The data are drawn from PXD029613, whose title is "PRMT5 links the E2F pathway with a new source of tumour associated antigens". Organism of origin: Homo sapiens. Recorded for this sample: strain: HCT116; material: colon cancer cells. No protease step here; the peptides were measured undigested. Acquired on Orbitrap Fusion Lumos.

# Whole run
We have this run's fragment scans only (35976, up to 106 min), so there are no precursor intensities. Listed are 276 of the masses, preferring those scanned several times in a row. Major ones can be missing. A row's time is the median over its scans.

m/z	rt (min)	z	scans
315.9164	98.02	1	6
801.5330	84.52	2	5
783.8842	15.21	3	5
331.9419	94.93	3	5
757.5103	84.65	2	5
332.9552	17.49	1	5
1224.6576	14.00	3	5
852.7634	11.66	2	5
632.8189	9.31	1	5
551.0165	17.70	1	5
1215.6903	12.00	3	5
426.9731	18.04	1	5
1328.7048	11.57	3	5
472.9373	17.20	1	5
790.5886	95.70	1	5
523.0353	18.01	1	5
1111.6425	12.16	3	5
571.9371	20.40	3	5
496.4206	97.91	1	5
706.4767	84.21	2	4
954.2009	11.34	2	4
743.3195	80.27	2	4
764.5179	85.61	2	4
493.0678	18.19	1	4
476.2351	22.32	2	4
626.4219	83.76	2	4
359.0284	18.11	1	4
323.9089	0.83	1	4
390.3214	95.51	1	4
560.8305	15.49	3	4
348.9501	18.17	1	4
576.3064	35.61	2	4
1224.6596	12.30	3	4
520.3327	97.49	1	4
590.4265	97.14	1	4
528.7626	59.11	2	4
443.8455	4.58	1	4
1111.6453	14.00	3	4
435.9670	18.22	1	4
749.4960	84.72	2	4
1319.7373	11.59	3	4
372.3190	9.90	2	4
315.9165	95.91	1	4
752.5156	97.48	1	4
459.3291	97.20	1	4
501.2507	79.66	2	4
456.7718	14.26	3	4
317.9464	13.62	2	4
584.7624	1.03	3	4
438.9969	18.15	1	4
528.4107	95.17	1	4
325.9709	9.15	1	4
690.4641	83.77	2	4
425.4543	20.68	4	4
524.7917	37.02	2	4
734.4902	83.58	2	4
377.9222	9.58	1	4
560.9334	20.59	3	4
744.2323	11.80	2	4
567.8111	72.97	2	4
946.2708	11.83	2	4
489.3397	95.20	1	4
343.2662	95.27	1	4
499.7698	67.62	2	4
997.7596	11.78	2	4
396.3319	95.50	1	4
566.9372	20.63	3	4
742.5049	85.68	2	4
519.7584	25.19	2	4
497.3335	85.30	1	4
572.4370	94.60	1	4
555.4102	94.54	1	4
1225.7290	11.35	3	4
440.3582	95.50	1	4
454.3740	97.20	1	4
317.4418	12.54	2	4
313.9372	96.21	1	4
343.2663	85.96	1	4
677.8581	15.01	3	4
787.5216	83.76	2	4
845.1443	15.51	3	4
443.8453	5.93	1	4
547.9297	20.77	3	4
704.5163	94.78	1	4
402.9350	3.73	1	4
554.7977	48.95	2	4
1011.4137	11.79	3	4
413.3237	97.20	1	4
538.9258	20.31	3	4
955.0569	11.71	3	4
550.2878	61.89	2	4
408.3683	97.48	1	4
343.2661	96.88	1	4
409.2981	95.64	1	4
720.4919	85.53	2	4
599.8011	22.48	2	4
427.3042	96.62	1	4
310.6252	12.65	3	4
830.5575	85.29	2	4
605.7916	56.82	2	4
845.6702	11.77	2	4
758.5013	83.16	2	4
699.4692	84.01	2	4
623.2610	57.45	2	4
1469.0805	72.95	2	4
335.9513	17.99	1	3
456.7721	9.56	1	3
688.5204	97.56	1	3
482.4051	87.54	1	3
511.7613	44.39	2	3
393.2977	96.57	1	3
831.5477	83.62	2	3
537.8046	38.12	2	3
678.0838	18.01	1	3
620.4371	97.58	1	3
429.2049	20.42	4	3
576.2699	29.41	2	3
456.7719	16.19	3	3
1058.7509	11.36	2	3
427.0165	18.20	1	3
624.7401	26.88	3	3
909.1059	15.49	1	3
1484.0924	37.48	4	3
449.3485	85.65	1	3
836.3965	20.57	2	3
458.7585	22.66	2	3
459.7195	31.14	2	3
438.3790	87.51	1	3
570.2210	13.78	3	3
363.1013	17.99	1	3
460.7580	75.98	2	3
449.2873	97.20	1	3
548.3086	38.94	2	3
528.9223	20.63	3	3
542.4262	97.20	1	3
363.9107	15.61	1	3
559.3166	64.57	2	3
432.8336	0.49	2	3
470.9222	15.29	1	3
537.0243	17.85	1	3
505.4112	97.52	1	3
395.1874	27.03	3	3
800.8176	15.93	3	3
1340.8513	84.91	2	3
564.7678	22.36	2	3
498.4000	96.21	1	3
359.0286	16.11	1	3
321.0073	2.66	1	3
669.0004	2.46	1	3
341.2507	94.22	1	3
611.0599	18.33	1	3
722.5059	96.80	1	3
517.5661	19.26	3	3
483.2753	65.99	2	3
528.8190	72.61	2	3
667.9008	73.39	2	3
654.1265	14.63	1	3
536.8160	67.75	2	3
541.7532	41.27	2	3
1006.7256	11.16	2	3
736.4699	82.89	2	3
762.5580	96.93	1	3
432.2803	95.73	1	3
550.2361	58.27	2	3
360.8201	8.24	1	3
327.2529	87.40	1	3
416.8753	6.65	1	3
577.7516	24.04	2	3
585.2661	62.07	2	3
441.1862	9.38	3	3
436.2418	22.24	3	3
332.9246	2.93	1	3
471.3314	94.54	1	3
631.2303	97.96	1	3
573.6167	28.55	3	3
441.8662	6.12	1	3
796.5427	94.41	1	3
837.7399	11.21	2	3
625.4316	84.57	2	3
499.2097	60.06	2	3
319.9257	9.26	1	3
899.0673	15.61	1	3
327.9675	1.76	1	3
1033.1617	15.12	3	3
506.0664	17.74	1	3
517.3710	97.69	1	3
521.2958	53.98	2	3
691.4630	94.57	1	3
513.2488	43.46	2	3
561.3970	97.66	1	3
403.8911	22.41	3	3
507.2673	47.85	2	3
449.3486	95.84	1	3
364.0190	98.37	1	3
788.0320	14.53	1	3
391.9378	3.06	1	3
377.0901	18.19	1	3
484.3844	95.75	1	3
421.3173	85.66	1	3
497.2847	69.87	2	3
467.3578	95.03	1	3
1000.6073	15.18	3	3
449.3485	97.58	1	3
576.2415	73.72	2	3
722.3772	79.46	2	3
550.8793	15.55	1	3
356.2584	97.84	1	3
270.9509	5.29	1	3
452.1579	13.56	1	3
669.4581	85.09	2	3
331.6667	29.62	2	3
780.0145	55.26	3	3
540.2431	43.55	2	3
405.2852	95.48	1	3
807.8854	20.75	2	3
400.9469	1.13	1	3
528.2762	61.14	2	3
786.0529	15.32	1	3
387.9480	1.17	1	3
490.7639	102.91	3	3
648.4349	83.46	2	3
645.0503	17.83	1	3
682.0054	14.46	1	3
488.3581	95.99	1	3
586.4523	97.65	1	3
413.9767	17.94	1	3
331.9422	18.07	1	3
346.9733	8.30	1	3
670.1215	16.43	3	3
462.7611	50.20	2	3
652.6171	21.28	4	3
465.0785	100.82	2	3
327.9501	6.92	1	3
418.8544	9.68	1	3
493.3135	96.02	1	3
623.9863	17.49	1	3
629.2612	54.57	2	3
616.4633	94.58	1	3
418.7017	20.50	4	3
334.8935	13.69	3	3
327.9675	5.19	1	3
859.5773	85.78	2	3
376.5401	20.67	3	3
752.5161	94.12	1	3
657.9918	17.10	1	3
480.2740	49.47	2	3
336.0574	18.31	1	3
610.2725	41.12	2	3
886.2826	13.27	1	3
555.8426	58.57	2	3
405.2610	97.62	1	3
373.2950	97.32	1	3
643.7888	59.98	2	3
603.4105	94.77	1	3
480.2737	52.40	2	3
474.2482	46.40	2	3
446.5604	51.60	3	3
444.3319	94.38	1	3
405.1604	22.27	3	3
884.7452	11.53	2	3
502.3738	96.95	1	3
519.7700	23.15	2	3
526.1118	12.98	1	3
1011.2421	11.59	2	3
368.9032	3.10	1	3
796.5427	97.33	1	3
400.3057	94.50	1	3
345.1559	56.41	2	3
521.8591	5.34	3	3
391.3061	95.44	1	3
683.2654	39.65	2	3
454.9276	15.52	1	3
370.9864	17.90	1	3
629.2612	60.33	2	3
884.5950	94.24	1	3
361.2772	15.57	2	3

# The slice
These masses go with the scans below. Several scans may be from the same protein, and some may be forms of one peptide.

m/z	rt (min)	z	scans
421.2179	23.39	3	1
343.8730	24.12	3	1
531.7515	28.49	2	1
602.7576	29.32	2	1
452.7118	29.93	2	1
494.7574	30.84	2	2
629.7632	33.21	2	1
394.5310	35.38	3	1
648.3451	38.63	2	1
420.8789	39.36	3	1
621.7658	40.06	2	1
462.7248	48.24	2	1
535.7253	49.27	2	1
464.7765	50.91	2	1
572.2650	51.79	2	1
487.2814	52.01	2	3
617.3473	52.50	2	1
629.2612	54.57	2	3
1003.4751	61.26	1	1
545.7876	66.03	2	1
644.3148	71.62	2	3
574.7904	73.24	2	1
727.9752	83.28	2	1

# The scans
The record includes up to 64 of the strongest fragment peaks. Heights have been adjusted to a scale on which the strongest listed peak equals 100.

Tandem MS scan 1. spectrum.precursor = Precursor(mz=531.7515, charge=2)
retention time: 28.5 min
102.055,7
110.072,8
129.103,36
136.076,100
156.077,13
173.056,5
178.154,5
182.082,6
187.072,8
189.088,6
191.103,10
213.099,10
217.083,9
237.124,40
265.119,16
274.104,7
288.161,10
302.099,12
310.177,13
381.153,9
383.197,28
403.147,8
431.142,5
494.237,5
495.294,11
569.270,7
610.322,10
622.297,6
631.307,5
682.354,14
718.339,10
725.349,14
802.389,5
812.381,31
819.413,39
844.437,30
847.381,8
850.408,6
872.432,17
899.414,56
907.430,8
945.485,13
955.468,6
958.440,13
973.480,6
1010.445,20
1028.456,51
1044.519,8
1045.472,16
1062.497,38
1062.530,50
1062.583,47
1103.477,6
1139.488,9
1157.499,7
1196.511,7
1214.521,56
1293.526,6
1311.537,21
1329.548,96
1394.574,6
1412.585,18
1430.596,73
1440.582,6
Call: NEHLQVEGH, probability 90%
Annotation: {"102.055": "immonium E", "110.072": "immonium H", "156.077": "y1", "213.099": "y2", "381.153": "b3", "494.237": "b4", "569.270": "y5", "622.297": "b5", "682.354": "y6", "802.389": "y7-NH3", "819.413": "y7", "850.408": "b7", "907.430": "b8", "1062.497": "parent"}

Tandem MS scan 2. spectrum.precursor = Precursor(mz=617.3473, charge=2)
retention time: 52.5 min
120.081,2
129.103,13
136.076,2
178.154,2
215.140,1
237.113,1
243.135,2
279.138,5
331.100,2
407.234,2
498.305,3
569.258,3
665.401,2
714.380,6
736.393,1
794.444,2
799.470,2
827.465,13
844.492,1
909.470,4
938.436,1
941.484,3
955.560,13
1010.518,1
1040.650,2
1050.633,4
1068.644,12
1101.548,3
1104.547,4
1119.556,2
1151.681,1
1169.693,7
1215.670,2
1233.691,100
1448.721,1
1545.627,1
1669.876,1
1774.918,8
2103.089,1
Call: RLLDSEIKIM(+15.99), probability 99%
Annotation: {"215.140": "y2-CH4SO", "279.138": "y2", "407.234": "y3", "498.305": "b4", "714.380": "b6", "736.393": "y6", "799.470": "a7", "827.465": "b7", "955.560": "b8", "1040.650": "a9", "1050.633": "b9-H2O", "1068.644": "b9", "1233.691": "parent"}

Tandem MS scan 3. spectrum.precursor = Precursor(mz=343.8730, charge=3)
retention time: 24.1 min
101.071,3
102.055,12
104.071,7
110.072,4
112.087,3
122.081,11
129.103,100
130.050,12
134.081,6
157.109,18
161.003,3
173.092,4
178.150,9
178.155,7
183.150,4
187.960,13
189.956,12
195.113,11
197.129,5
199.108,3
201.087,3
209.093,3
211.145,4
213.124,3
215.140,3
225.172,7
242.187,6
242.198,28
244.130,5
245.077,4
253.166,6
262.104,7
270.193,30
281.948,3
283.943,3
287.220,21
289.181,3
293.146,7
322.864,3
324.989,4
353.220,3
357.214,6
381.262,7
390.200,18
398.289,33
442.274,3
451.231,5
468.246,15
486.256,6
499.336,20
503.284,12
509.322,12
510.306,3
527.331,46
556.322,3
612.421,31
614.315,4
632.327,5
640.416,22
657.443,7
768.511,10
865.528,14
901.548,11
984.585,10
Call: RLKELKDQ, probability 99%
Annotation: {"101.071": "immonium Q", "102.055": "immonium E", "112.087": "immonium R-NH3", "130.050": "y1-NH3", "242.198": "a2", "245.077": "y2-NH3", "253.166": "b2-NH3", "262.104": "y2", "270.193": "b2", "357.214": "int. LKD", "381.262": "b3-NH3", "390.200": "y3", "398.289": "b3", "442.274": "b7 2+", "486.256": "y4-NH3", "499.336": "a4", "503.284": "y4", "509.322": "b4-H2O", "510.306": "b4-NH3", "527.331": "b4", "612.421": "a5", "614.315": "y5-H2O", "632.327": "y5", "640.416": "b5", "768.511": "b6", "865.528": "b7-H2O"}

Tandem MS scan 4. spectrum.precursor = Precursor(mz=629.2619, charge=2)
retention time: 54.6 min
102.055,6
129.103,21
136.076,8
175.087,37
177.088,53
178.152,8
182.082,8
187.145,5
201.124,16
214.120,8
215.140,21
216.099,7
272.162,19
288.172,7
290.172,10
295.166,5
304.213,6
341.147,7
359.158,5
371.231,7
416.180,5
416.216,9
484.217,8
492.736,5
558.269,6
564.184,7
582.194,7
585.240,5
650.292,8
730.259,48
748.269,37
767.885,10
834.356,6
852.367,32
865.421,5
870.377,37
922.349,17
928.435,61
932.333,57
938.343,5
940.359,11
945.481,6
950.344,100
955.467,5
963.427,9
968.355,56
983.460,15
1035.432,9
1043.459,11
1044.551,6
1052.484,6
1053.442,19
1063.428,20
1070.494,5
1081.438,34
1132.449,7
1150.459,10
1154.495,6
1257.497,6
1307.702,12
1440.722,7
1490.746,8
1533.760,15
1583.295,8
Call: no reliable match

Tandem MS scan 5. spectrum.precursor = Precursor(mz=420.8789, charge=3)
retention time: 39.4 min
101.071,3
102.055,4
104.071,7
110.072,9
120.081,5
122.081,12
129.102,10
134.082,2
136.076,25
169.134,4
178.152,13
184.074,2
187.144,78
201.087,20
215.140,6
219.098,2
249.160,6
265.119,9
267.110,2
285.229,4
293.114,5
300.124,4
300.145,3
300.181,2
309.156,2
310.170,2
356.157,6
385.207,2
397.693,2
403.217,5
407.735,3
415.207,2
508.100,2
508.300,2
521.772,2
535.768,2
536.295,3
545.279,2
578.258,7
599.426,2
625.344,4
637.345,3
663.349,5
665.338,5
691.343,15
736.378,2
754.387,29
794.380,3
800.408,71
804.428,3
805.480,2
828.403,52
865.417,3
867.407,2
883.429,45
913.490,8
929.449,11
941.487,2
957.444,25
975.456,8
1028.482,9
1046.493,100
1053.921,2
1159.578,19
Call: TLYEERLHEA, probability 99%
Annotation: {"102.055": "immonium E", "110.072": "immonium H", "136.076": "immonium Y", "187.144": "a2", "201.087": "y2-H2O", "215.140": "b2", "219.098": "y2", "265.119": "int. YE-CO", "267.110": "int. HE", "293.114": "int. YE", "356.157": "y3", "415.207": "parent-NH3 3+", "521.772": "b8 2+", "536.295": "int. ERLH", "578.258": "int. YEER", "625.344": "y5", "736.378": "y6-H2O", "754.387": "y6", "865.417": "y7-H2O", "883.429": "y7", "1028.482": "y8-H2O", "1046.493": "y8", "1159.578": "y9"}

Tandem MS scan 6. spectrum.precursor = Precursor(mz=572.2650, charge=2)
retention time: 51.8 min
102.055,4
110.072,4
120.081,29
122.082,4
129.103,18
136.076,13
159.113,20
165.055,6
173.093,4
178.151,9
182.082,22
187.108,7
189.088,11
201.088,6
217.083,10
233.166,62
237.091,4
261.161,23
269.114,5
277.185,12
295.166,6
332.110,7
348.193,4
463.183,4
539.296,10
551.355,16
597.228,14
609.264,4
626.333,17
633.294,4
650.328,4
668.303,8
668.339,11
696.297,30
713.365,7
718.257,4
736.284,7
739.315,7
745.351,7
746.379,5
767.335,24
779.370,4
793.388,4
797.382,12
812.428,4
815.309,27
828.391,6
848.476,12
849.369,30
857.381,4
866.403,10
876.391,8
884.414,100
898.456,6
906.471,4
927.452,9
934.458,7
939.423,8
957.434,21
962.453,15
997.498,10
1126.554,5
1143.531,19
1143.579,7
Call: SEDLM(+15.99)KELY, probability 95%
Annotation: {"102.055": "immonium E", "136.076": "immonium Y", "182.082": "y1", "189.088": "a2", "217.083": "b2", "295.166": "y2", "332.110": "b3", "812.428": "y6", "849.369": "b7", "898.456": "b8-CH4SO", "927.452": "y7", "934.458": "a8", "962.453": "b8", "1143.531": "parent"}

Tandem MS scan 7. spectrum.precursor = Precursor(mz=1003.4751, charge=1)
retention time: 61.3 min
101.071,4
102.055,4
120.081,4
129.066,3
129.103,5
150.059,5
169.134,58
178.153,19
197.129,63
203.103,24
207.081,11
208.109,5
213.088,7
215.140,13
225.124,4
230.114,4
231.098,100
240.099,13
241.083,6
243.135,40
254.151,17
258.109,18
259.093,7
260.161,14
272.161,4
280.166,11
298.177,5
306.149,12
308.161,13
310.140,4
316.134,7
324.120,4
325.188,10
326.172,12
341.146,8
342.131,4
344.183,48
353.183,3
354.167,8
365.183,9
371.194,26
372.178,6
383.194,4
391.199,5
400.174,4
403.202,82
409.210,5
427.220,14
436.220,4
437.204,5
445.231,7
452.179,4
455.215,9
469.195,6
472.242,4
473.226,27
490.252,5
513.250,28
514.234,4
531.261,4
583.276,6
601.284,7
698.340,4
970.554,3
Call: TELEQPVGM, probability 99%
Annotation: {"101.071": "immonium Q", "102.055": "immonium E", "150.059": "y1", "203.103": "a2", "207.081": "y2", "231.098": "b2", "254.151": "int. PVG", "306.149": "y3", "325.188": "int. QPV", "344.183": "b3", "353.183": "int. LEQ-H2O", "354.167": "int. ELE-H2O", "371.194": "int. LEQ", "372.178": "int. ELE", "403.202": "y4", "445.231": "a4", "455.215": "b4-H2O", "473.226": "b4", "514.234": "y5-NH3", "531.261": "y5", "583.276": "b5-H2O", "601.284": "b5", "698.340": "b6"}

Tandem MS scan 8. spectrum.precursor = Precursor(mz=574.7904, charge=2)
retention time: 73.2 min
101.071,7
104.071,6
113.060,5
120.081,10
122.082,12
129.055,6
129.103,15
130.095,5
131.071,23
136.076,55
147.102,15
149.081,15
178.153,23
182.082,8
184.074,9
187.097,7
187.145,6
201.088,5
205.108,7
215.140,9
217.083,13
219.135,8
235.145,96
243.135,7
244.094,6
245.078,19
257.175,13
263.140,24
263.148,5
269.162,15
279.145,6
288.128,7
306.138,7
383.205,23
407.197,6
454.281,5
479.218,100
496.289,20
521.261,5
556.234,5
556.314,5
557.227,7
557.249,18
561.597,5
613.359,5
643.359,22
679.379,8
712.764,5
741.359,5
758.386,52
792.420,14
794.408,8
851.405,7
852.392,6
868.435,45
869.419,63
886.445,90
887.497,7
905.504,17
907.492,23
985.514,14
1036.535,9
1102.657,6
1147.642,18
Call: YVQDFLNHL, probability 99%
Annotation: {"101.071": "immonium Q", "120.081": "immonium F", "136.076": "immonium Y", "235.145": "a2", "244.094": "int. QD", "263.140": "b2", "269.162": "y2", "383.205": "y3", "496.289": "y4", "643.359": "y5", "741.359": "y6-NH3", "758.386": "y6", "868.435": "y7-H2O", "869.419": "y7-NH3", "886.445": "y7", "985.514": "y8"}
Apparently also in the isolation window: LELDIREVY/2 at m/z 575.31, with y1 182.082, b2 243.135, y5 679.379, y6 794.408, y7 907.492, y8 1036.535

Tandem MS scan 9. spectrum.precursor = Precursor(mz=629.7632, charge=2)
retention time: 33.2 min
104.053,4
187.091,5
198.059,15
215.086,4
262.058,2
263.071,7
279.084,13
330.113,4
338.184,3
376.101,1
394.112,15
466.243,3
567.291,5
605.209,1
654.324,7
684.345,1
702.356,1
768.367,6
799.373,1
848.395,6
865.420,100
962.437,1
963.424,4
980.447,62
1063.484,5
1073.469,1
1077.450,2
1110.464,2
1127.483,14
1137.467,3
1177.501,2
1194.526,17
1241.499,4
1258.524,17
Call: MM(+15.99)DPNSTQRY, probability 98%
Annotation: {"104.053": "immonium M", "215.086": "b2-CH4SO", "263.071": "int. M(+15.99)D", "279.084": "b2", "330.113": "b3-CH4SO", "338.184": "y2", "376.101": "b3-H2O", "394.112": "b3", "466.243": "y3", "567.291": "y4", "605.209": "b5", "654.324": "y5", "684.345": "int. PNSTQR", "768.367": "y6", "848.395": "y7-NH3", "865.420": "y7", "962.437": "y8-H2O", "963.424": "y8-NH3", "980.447": "y8", "1063.484": "y9-CH4SO", "1077.450": "b9", "1110.464": "y9-NH3", "1127.483": "y9", "1258.524": "parent"}

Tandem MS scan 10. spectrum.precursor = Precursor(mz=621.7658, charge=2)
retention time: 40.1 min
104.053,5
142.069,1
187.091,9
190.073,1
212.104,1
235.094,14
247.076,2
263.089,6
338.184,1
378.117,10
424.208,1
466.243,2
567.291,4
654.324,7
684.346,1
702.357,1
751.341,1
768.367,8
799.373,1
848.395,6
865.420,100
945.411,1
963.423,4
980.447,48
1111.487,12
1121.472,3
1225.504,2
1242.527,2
Compared with scan 9, the neutral mass is about 15.99 Da lighter. Shared peaks include that scan's y2, y3, y4, y5, y6, y7 and y8. Shifted by that mass: scan 9's b2 to 263.089, b3 to 378.117, y9 to 1111.487.
Call: MMDPNSTQRY, probability 99%
Annotation: {"104.053": "immonium M", "212.104": "int. PN", "235.094": "a2", "247.076": "int. MD", "263.089": "b2", "338.184": "y2", "378.117": "b3", "424.208": "y7-H2O 2+", "466.243": "y3", "567.291": "y4", "654.324": "y5", "684.346": "int. PNSTQR", "751.341": "y6-NH3", "768.367": "y6", "848.395": "y7-NH3", "865.420": "y7", "963.423": "y8-NH3", "980.447": "y8", "1111.487": "y9", "1242.527": "parent"}

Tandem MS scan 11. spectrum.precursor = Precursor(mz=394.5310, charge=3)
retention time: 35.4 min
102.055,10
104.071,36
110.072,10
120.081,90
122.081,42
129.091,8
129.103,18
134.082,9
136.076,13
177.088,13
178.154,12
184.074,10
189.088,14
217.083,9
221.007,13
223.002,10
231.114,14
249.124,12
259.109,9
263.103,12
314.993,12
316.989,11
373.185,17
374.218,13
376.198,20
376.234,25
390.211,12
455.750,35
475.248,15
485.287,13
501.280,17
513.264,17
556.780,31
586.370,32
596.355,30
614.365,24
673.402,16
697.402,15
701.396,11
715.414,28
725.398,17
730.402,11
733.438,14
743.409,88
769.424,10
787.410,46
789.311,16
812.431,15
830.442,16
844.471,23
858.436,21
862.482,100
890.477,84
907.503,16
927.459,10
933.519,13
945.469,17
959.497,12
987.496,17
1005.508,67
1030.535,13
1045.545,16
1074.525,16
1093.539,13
Call: SERKIEFDSA, probability 99%
Annotation: {"102.055": "immonium E", "120.081": "immonium F", "177.088": "y2", "189.088": "a2", "217.083": "b2", "373.185": "b3", "501.280": "b4", "586.370": "a5", "596.355": "b5-H2O", "614.365": "b5", "715.414": "a6", "725.398": "b6-H2O", "743.409": "b6", "862.482": "a7", "890.477": "b7", "987.496": "b8-H2O", "1005.508": "b8", "1074.525": "b9-H2O"}

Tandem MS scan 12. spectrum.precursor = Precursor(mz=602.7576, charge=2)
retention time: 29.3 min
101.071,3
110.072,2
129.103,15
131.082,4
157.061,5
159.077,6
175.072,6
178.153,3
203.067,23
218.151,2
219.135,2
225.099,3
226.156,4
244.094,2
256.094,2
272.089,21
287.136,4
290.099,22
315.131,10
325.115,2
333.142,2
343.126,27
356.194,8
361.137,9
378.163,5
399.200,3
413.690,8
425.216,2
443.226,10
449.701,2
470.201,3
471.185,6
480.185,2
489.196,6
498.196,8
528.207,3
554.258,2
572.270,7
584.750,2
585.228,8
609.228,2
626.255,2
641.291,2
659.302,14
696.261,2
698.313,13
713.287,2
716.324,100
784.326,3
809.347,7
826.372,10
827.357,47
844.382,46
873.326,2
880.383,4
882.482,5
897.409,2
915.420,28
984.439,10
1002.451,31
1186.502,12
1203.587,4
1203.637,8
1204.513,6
Call: SDSAQGSESHSL, probability 99%
Annotation: {"101.071": "immonium Q", "110.072": "immonium H", "131.082": "int. SA-CO", "159.077": "int. SA", "175.072": "a2", "203.067": "b2", "219.135": "y2", "225.099": "int. SH", "272.089": "b3-H2O", "287.136": "int. SAQ", "290.099": "b3", "333.142": "a4", "343.126": "b4-H2O", "356.194": "y3", "361.137": "b4", "413.690": "y8-H2O 2+", "425.216": "y4-H2O", "443.226": "y4", "449.701": "y9-NH3 2+", "471.185": "b5-H2O", "489.196": "b5", "528.207": "b6-H2O", "554.258": "y5-H2O", "572.270": "y5", "641.291": "y6-H2O", "659.302": "y6", "698.313": "y7-H2O", "716.324": "y7", "826.372": "y8-H2O", "827.357": "y8-NH3", "844.382": "y8", "897.409": "y9-H2O", "915.420": "y9", "984.439": "y10-H2O", "1002.451": "y10", "1204.513": "parent"}

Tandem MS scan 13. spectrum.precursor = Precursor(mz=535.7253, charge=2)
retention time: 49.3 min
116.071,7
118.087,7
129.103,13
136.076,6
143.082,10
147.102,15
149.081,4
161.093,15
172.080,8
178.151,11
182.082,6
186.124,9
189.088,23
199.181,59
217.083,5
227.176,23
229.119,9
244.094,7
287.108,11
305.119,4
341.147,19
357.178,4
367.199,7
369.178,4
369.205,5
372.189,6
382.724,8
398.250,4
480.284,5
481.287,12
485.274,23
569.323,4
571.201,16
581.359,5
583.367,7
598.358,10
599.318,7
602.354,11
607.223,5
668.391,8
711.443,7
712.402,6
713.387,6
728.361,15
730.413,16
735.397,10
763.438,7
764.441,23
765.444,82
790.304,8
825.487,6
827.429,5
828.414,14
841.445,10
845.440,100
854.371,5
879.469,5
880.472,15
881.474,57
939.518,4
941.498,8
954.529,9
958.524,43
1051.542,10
Call: not identified
Several fragments fit a peptide of similar m/z: ILDQKINEV/2 at m/z 536.31, with y1 118.087, b2 227.176, b5 598.358, y5 602.354, b6 711.443, y6 730.413, b7 825.487, y7 845.440, b8 954.529, y8 958.524

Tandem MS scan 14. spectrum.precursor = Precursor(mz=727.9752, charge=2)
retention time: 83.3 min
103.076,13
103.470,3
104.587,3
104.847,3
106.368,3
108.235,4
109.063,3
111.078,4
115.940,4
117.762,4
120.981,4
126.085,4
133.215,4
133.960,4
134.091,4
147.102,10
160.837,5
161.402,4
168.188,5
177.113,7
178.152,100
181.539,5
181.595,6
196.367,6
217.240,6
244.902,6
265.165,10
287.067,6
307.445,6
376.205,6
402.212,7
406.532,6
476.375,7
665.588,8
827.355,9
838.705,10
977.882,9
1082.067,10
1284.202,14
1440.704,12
Call: none found

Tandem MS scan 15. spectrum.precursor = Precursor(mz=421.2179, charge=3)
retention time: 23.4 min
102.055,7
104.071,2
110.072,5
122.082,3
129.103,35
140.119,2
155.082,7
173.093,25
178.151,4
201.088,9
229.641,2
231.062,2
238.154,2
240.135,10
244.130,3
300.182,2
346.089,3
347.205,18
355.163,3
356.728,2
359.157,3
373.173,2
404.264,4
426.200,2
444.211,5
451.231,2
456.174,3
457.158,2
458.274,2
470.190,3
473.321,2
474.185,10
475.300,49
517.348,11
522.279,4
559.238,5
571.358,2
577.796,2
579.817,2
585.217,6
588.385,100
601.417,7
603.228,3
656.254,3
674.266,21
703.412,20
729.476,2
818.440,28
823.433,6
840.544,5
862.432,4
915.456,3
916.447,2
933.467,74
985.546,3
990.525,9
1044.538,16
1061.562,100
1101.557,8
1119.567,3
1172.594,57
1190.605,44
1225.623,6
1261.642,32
Call: AEKDDDLKRTA, probability 99%
Annotation: {"102.055": "immonium E", "173.093": "a2", "201.088": "b2", "229.641": "y4-NH3 2+", "231.062": "int. DD", "238.154": "y4 2+", "244.130": "int. KD", "346.089": "int. DDD", "347.205": "y3", "355.163": "int. EKD-H2O", "359.157": "int. KDD", "373.173": "int. EKD", "426.200": "b4-H2O", "444.211": "b4", "458.274": "y4-NH3", "474.185": "int. KDDD", "475.300": "y4", "522.279": "y9-H2O 2+", "559.238": "b5", "571.358": "y5-NH3", "577.796": "b10-H2O 2+", "588.385": "y5", "656.254": "b6-H2O", "674.266": "b6", "703.412": "y6", "818.440": "y7", "916.447": "y8-NH3", "933.467": "y8", "1044.538": "y9-NH3", "1061.562": "y9", "1172.594": "b10", "1190.605": "y10", "1261.642": "parent"}

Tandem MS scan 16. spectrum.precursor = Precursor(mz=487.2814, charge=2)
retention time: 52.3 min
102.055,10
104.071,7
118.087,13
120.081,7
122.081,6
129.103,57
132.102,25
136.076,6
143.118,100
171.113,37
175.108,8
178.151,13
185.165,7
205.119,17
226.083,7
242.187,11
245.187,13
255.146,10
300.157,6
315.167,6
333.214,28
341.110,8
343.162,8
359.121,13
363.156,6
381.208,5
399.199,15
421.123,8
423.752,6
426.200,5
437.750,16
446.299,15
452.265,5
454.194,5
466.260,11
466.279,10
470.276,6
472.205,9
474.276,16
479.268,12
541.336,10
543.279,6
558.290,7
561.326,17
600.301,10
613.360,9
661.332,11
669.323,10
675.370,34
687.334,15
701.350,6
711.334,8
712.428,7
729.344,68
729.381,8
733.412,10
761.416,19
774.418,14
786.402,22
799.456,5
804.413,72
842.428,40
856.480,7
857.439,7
Call: KIEEVLSGV, probability 55%
Annotation: {"102.055": "immonium E", "118.087": "y1", "175.108": "y2", "242.187": "b2", "712.428": "b6", "799.456": "b7", "856.480": "b8"}
Apparently also in the isolation window: GLENDLKSV/2 at m/z 487.76, with b2 171.113, y2 205.119, b3 300.157, y3 333.214, y4 446.299, y5 561.326, y6 675.370, y7 804.413, b8 857.439

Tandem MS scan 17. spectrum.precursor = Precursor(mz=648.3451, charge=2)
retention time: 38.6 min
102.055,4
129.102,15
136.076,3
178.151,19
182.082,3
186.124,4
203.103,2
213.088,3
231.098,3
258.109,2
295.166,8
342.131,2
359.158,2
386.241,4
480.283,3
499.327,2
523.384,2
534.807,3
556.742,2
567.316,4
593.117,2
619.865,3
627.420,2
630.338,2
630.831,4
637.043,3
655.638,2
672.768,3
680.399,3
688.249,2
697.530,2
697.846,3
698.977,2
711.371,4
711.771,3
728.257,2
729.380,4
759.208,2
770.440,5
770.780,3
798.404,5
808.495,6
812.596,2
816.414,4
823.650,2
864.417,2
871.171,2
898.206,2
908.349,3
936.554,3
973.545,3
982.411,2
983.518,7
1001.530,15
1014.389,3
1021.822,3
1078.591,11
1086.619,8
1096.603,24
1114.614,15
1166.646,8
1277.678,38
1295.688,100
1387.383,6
Call: ETEQKLSGKLY, probability 99%
Annotation: {"102.055": "a1", "136.076": "immonium Y", "182.082": "y1", "203.103": "a2", "213.088": "b2-H2O", "231.098": "b2", "295.166": "y2", "342.131": "b3-H2O", "359.158": "int. TEQ", "386.241": "int. KLSG", "480.283": "y4", "567.316": "y5", "680.399": "y6", "711.371": "b6-H2O", "729.380": "b6", "798.404": "b7-H2O", "808.495": "y7", "816.414": "b7", "936.554": "y8", "983.518": "b9-H2O", "1001.530": "b9", "1086.619": "a10", "1096.603": "b10-H2O", "1114.614": "b10", "1166.646": "y10", "1295.688": "parent"}

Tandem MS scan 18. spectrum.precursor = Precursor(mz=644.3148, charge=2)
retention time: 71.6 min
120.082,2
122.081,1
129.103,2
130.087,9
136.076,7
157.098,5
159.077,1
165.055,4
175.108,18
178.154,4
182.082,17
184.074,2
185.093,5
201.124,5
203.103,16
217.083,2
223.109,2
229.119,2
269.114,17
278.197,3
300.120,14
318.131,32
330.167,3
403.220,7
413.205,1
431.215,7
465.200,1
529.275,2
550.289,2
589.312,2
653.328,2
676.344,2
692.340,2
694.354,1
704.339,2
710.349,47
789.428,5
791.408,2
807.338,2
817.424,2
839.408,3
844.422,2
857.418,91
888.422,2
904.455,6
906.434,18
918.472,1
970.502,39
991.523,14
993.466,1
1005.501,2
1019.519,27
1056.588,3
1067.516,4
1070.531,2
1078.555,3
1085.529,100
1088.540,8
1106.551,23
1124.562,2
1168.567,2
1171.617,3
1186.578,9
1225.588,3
Call: TTDLFGRDLSY, probability 99%
Annotation: {"120.082": "immonium F", "136.076": "immonium Y", "175.108": "a2", "182.082": "y1", "185.093": "b2-H2O", "201.124": "int. LS", "203.103": "b2", "217.083": "int. TD", "229.119": "int. DL", "269.114": "y2", "300.120": "b3-H2O", "318.131": "b3", "330.167": "int. TDL", "403.220": "a4", "413.205": "b4-H2O", "431.215": "b4", "653.328": "y5", "692.340": "y6-H2O", "710.349": "y6", "791.408": "b7", "839.408": "y7-H2O", "857.418": "y7", "888.422": "b8-H2O", "906.434": "b8", "970.502": "y8", "991.523": "a9", "1019.519": "b9", "1067.516": "y9-H2O", "1078.555": "a10", "1085.529": "y9", "1088.540": "b10-H2O", "1106.551": "b10", "1168.567": "y10-H2O", "1186.578": "y10"}

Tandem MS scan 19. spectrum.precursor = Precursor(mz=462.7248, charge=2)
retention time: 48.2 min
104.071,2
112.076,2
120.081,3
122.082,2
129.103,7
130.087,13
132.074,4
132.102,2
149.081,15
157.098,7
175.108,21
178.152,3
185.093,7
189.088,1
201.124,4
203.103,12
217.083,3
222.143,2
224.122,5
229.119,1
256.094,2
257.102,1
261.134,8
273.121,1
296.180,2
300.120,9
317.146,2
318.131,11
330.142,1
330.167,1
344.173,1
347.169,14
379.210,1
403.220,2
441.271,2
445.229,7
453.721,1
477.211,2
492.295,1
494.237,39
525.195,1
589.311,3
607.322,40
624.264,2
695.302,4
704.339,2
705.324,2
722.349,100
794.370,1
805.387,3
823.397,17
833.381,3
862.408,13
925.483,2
Against scan 18, the neutral mass is about 363.18 Da lighter. Shared peaks include scan 18's b2 and b3. Shifted by that mass: scan 18's y6 to 347.169 (y3 here), y7 to 494.237 (y4 here), y8 to 607.322 (y5 here), y9 to 722.349 (y6 here), y10 to 823.397 (y7 here).
Call: TTDLFGRD, probability 99%
Annotation: {"120.081": "immonium F", "175.108": "a2", "185.093": "b2-H2O", "189.088": "int. TD-CO", "201.124": "int. DL-CO", "203.103": "b2", "217.083": "int. TD", "229.119": "int. DL", "273.121": "y2-NH3", "300.120": "b3-H2O", "318.131": "b3", "330.142": "y3-NH3", "330.167": "int. TDL", "347.169": "y3", "453.721": "parent-H2O 2+", "477.211": "y4-NH3", "494.237": "y4", "589.311": "y5-H2O", "607.322": "y5", "704.339": "y6-H2O", "705.324": "y6-NH3", "722.349": "y6", "805.387": "y7-H2O", "823.397": "y7"}

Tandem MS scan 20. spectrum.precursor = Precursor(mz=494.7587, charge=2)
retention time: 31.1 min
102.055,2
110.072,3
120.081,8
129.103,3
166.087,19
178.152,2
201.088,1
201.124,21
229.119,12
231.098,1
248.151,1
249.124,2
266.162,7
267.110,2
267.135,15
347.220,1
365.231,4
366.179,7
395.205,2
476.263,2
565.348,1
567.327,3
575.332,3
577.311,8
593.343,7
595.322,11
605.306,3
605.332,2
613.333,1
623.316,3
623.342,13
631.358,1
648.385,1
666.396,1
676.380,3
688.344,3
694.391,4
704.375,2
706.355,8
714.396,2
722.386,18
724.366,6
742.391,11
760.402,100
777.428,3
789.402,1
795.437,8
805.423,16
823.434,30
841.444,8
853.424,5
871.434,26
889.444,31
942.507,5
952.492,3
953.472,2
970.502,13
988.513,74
Call: VEHKVETF, probability 99%
Annotation: {"102.055": "immonium E", "110.072": "immonium H", "120.081": "immonium F", "166.087": "y1", "201.124": "a2", "229.119": "b2", "231.098": "int. ET", "249.124": "y2-H2O", "266.162": "int. HK", "267.110": "int. EH", "267.135": "y2", "365.231": "int. HKV", "366.179": "b3", "395.205": "int. EHK", "476.263": "b4-H2O", "565.348": "a5", "575.332": "b5-H2O", "593.343": "b5", "605.332": "y5-H2O", "623.342": "y5", "694.391": "a6", "704.375": "b6-H2O", "722.386": "b6", "742.391": "y6-H2O", "760.402": "y6", "795.437": "a7", "805.423": "b7-H2O", "823.434": "b7", "871.434": "y7-H2O", "889.444": "y7", "988.513": "parent"}

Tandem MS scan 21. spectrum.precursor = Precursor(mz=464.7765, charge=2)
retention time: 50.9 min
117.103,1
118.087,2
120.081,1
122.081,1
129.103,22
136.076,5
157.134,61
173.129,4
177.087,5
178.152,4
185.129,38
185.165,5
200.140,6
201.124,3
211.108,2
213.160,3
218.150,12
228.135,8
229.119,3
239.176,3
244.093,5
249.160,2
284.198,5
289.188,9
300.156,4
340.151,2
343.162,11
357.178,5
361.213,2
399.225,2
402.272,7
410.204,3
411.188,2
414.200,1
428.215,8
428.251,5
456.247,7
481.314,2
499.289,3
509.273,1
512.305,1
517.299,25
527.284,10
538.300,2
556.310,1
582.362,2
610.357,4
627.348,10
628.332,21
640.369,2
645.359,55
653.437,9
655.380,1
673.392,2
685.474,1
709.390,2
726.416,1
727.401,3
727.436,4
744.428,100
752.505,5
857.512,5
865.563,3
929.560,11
Call: ALVQDLAKA, probability 99%
Annotation: {"157.134": "a2", "185.129": "b2", "185.165": "int. LV-CO", "200.140": "y2-H2O", "201.124": "y2-NH3", "213.160": "int. LV", "218.150": "y2", "228.135": "int. VQ", "229.119": "int. DL", "244.093": "int. QD", "284.198": "b3", "289.188": "y3", "300.156": "int. DLA", "343.162": "int. VQD", "357.178": "int. QDL", "402.272": "y4", "428.215": "int. QDLA", "428.251": "int. DLAK", "456.247": "int. LVQD", "499.289": "y5-H2O", "509.273": "b5-H2O", "517.299": "y5", "527.284": "b5", "627.348": "y6-H2O", "628.332": "y6-NH3", "640.369": "b6", "645.359": "y6", "726.416": "y7-H2O", "727.401": "y7-NH3", "744.428": "y7", "857.512": "y8"}

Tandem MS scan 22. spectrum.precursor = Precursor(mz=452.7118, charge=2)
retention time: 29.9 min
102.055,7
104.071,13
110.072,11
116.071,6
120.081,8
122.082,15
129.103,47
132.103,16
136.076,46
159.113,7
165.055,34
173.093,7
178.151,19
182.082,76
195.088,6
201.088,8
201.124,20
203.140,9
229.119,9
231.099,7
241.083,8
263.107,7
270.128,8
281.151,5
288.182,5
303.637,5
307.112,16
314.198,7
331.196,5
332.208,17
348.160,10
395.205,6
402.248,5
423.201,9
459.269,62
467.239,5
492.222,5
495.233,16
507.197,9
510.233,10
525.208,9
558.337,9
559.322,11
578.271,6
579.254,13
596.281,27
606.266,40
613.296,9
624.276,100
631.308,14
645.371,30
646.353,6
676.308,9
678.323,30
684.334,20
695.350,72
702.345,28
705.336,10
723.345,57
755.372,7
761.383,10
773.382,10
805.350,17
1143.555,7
Call: VEGHSNVY, probability 99%
Annotation: {"102.055": "immonium E", "110.072": "immonium H", "136.076": "immonium Y", "182.082": "y1", "201.124": "a2", "229.119": "b2", "281.151": "y2", "303.637": "b6-H2O 2+", "395.205": "a4", "423.201": "b4", "492.222": "b5-H2O", "510.233": "b5", "596.281": "a6", "606.266": "b6-H2O", "624.276": "b6", "676.308": "y6", "695.350": "a7", "705.336": "b7-H2O", "723.345": "b7", "805.350": "y7"}

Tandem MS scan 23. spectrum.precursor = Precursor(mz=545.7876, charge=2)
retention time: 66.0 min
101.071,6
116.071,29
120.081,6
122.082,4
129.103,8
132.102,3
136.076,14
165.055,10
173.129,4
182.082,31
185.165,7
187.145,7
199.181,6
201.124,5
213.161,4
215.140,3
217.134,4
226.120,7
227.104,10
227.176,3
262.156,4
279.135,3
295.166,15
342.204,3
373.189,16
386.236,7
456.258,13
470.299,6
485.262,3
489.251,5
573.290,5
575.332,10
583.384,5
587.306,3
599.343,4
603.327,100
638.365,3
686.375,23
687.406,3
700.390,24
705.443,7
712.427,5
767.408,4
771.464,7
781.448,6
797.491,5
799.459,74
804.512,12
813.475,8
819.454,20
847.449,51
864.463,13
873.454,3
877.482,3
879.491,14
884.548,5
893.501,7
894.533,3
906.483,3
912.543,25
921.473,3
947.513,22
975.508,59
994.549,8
Call: REAVFPFQP, probability 98%
Annotation: {"101.071": "immonium Q", "116.071": "y1", "120.081": "immonium F", "226.120": "y2-H2O", "227.104": "y2-NH3", "373.189": "y3-H2O", "456.258": "b4", "575.332": "a5", "603.327": "b5", "819.454": "a7", "847.449": "b7", "947.513": "a8", "975.508": "b8"}

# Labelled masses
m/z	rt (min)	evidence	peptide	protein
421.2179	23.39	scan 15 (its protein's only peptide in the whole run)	AEKDDDLKRTA	GOLGA4 (rests on one peptide)
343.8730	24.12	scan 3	RLKELKDQ	RPL37A (or a close relative)
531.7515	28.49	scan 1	NEHLQVEGH	AIFM2
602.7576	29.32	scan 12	SDSAQGSESHSL	HLA-E
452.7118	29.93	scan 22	VEGHSNVY	AIFM2
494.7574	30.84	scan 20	VEHKVETF	RPS7
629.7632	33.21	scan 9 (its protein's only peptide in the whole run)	MM(+15.99)DPNSTQRY	XPO5 (rests on one peptide)
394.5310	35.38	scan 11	SERKIEFDSA	RPN2
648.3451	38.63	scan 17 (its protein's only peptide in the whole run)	ETEQKLSGKLY	KIF5A (rests on one peptide)
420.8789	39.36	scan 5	TLYEERLHEA	MYH15
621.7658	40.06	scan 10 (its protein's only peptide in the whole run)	MMDPNSTQRY	XPO5 (rests on one peptide)
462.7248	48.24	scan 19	TTDLFGRD	HNRNPF
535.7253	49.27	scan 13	unassigned	-
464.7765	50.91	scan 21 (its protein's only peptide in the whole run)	ALVQDLAKA	CCNB1 (rests on one peptide)
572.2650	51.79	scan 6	SEDLM(+15.99)KELY	GGA1
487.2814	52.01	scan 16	KIEEVLSGV (uncertain)	SON, if the peptide is right
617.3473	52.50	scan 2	RLLDSEIKIM(+15.99)	PSMC3
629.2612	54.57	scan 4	unassigned	-
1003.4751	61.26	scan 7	TELEQPVGM	SON
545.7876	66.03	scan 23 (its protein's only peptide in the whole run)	REAVFPFQP	LGALS1 (rests on one peptide)
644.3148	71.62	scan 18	TTDLFGRDLSY	HNRNPF
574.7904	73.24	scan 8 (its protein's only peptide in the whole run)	YVQDFLNHL	PAIP1 (rests on one peptide)
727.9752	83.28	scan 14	unassigned	-

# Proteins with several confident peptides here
- Scans 1 and 22: 2 peptides of Ferroptosis suppressor protein 1 (AIFM2, Q9BRQ8). These scans cover residues 269-281 of its 373 residues.
- Scans 18 and 19: 2 peptides of Heterogeneous nuclear ribonucleoprotein F (HNRNPF, P52597). These scans cover residues 256-266 of its 415 residues.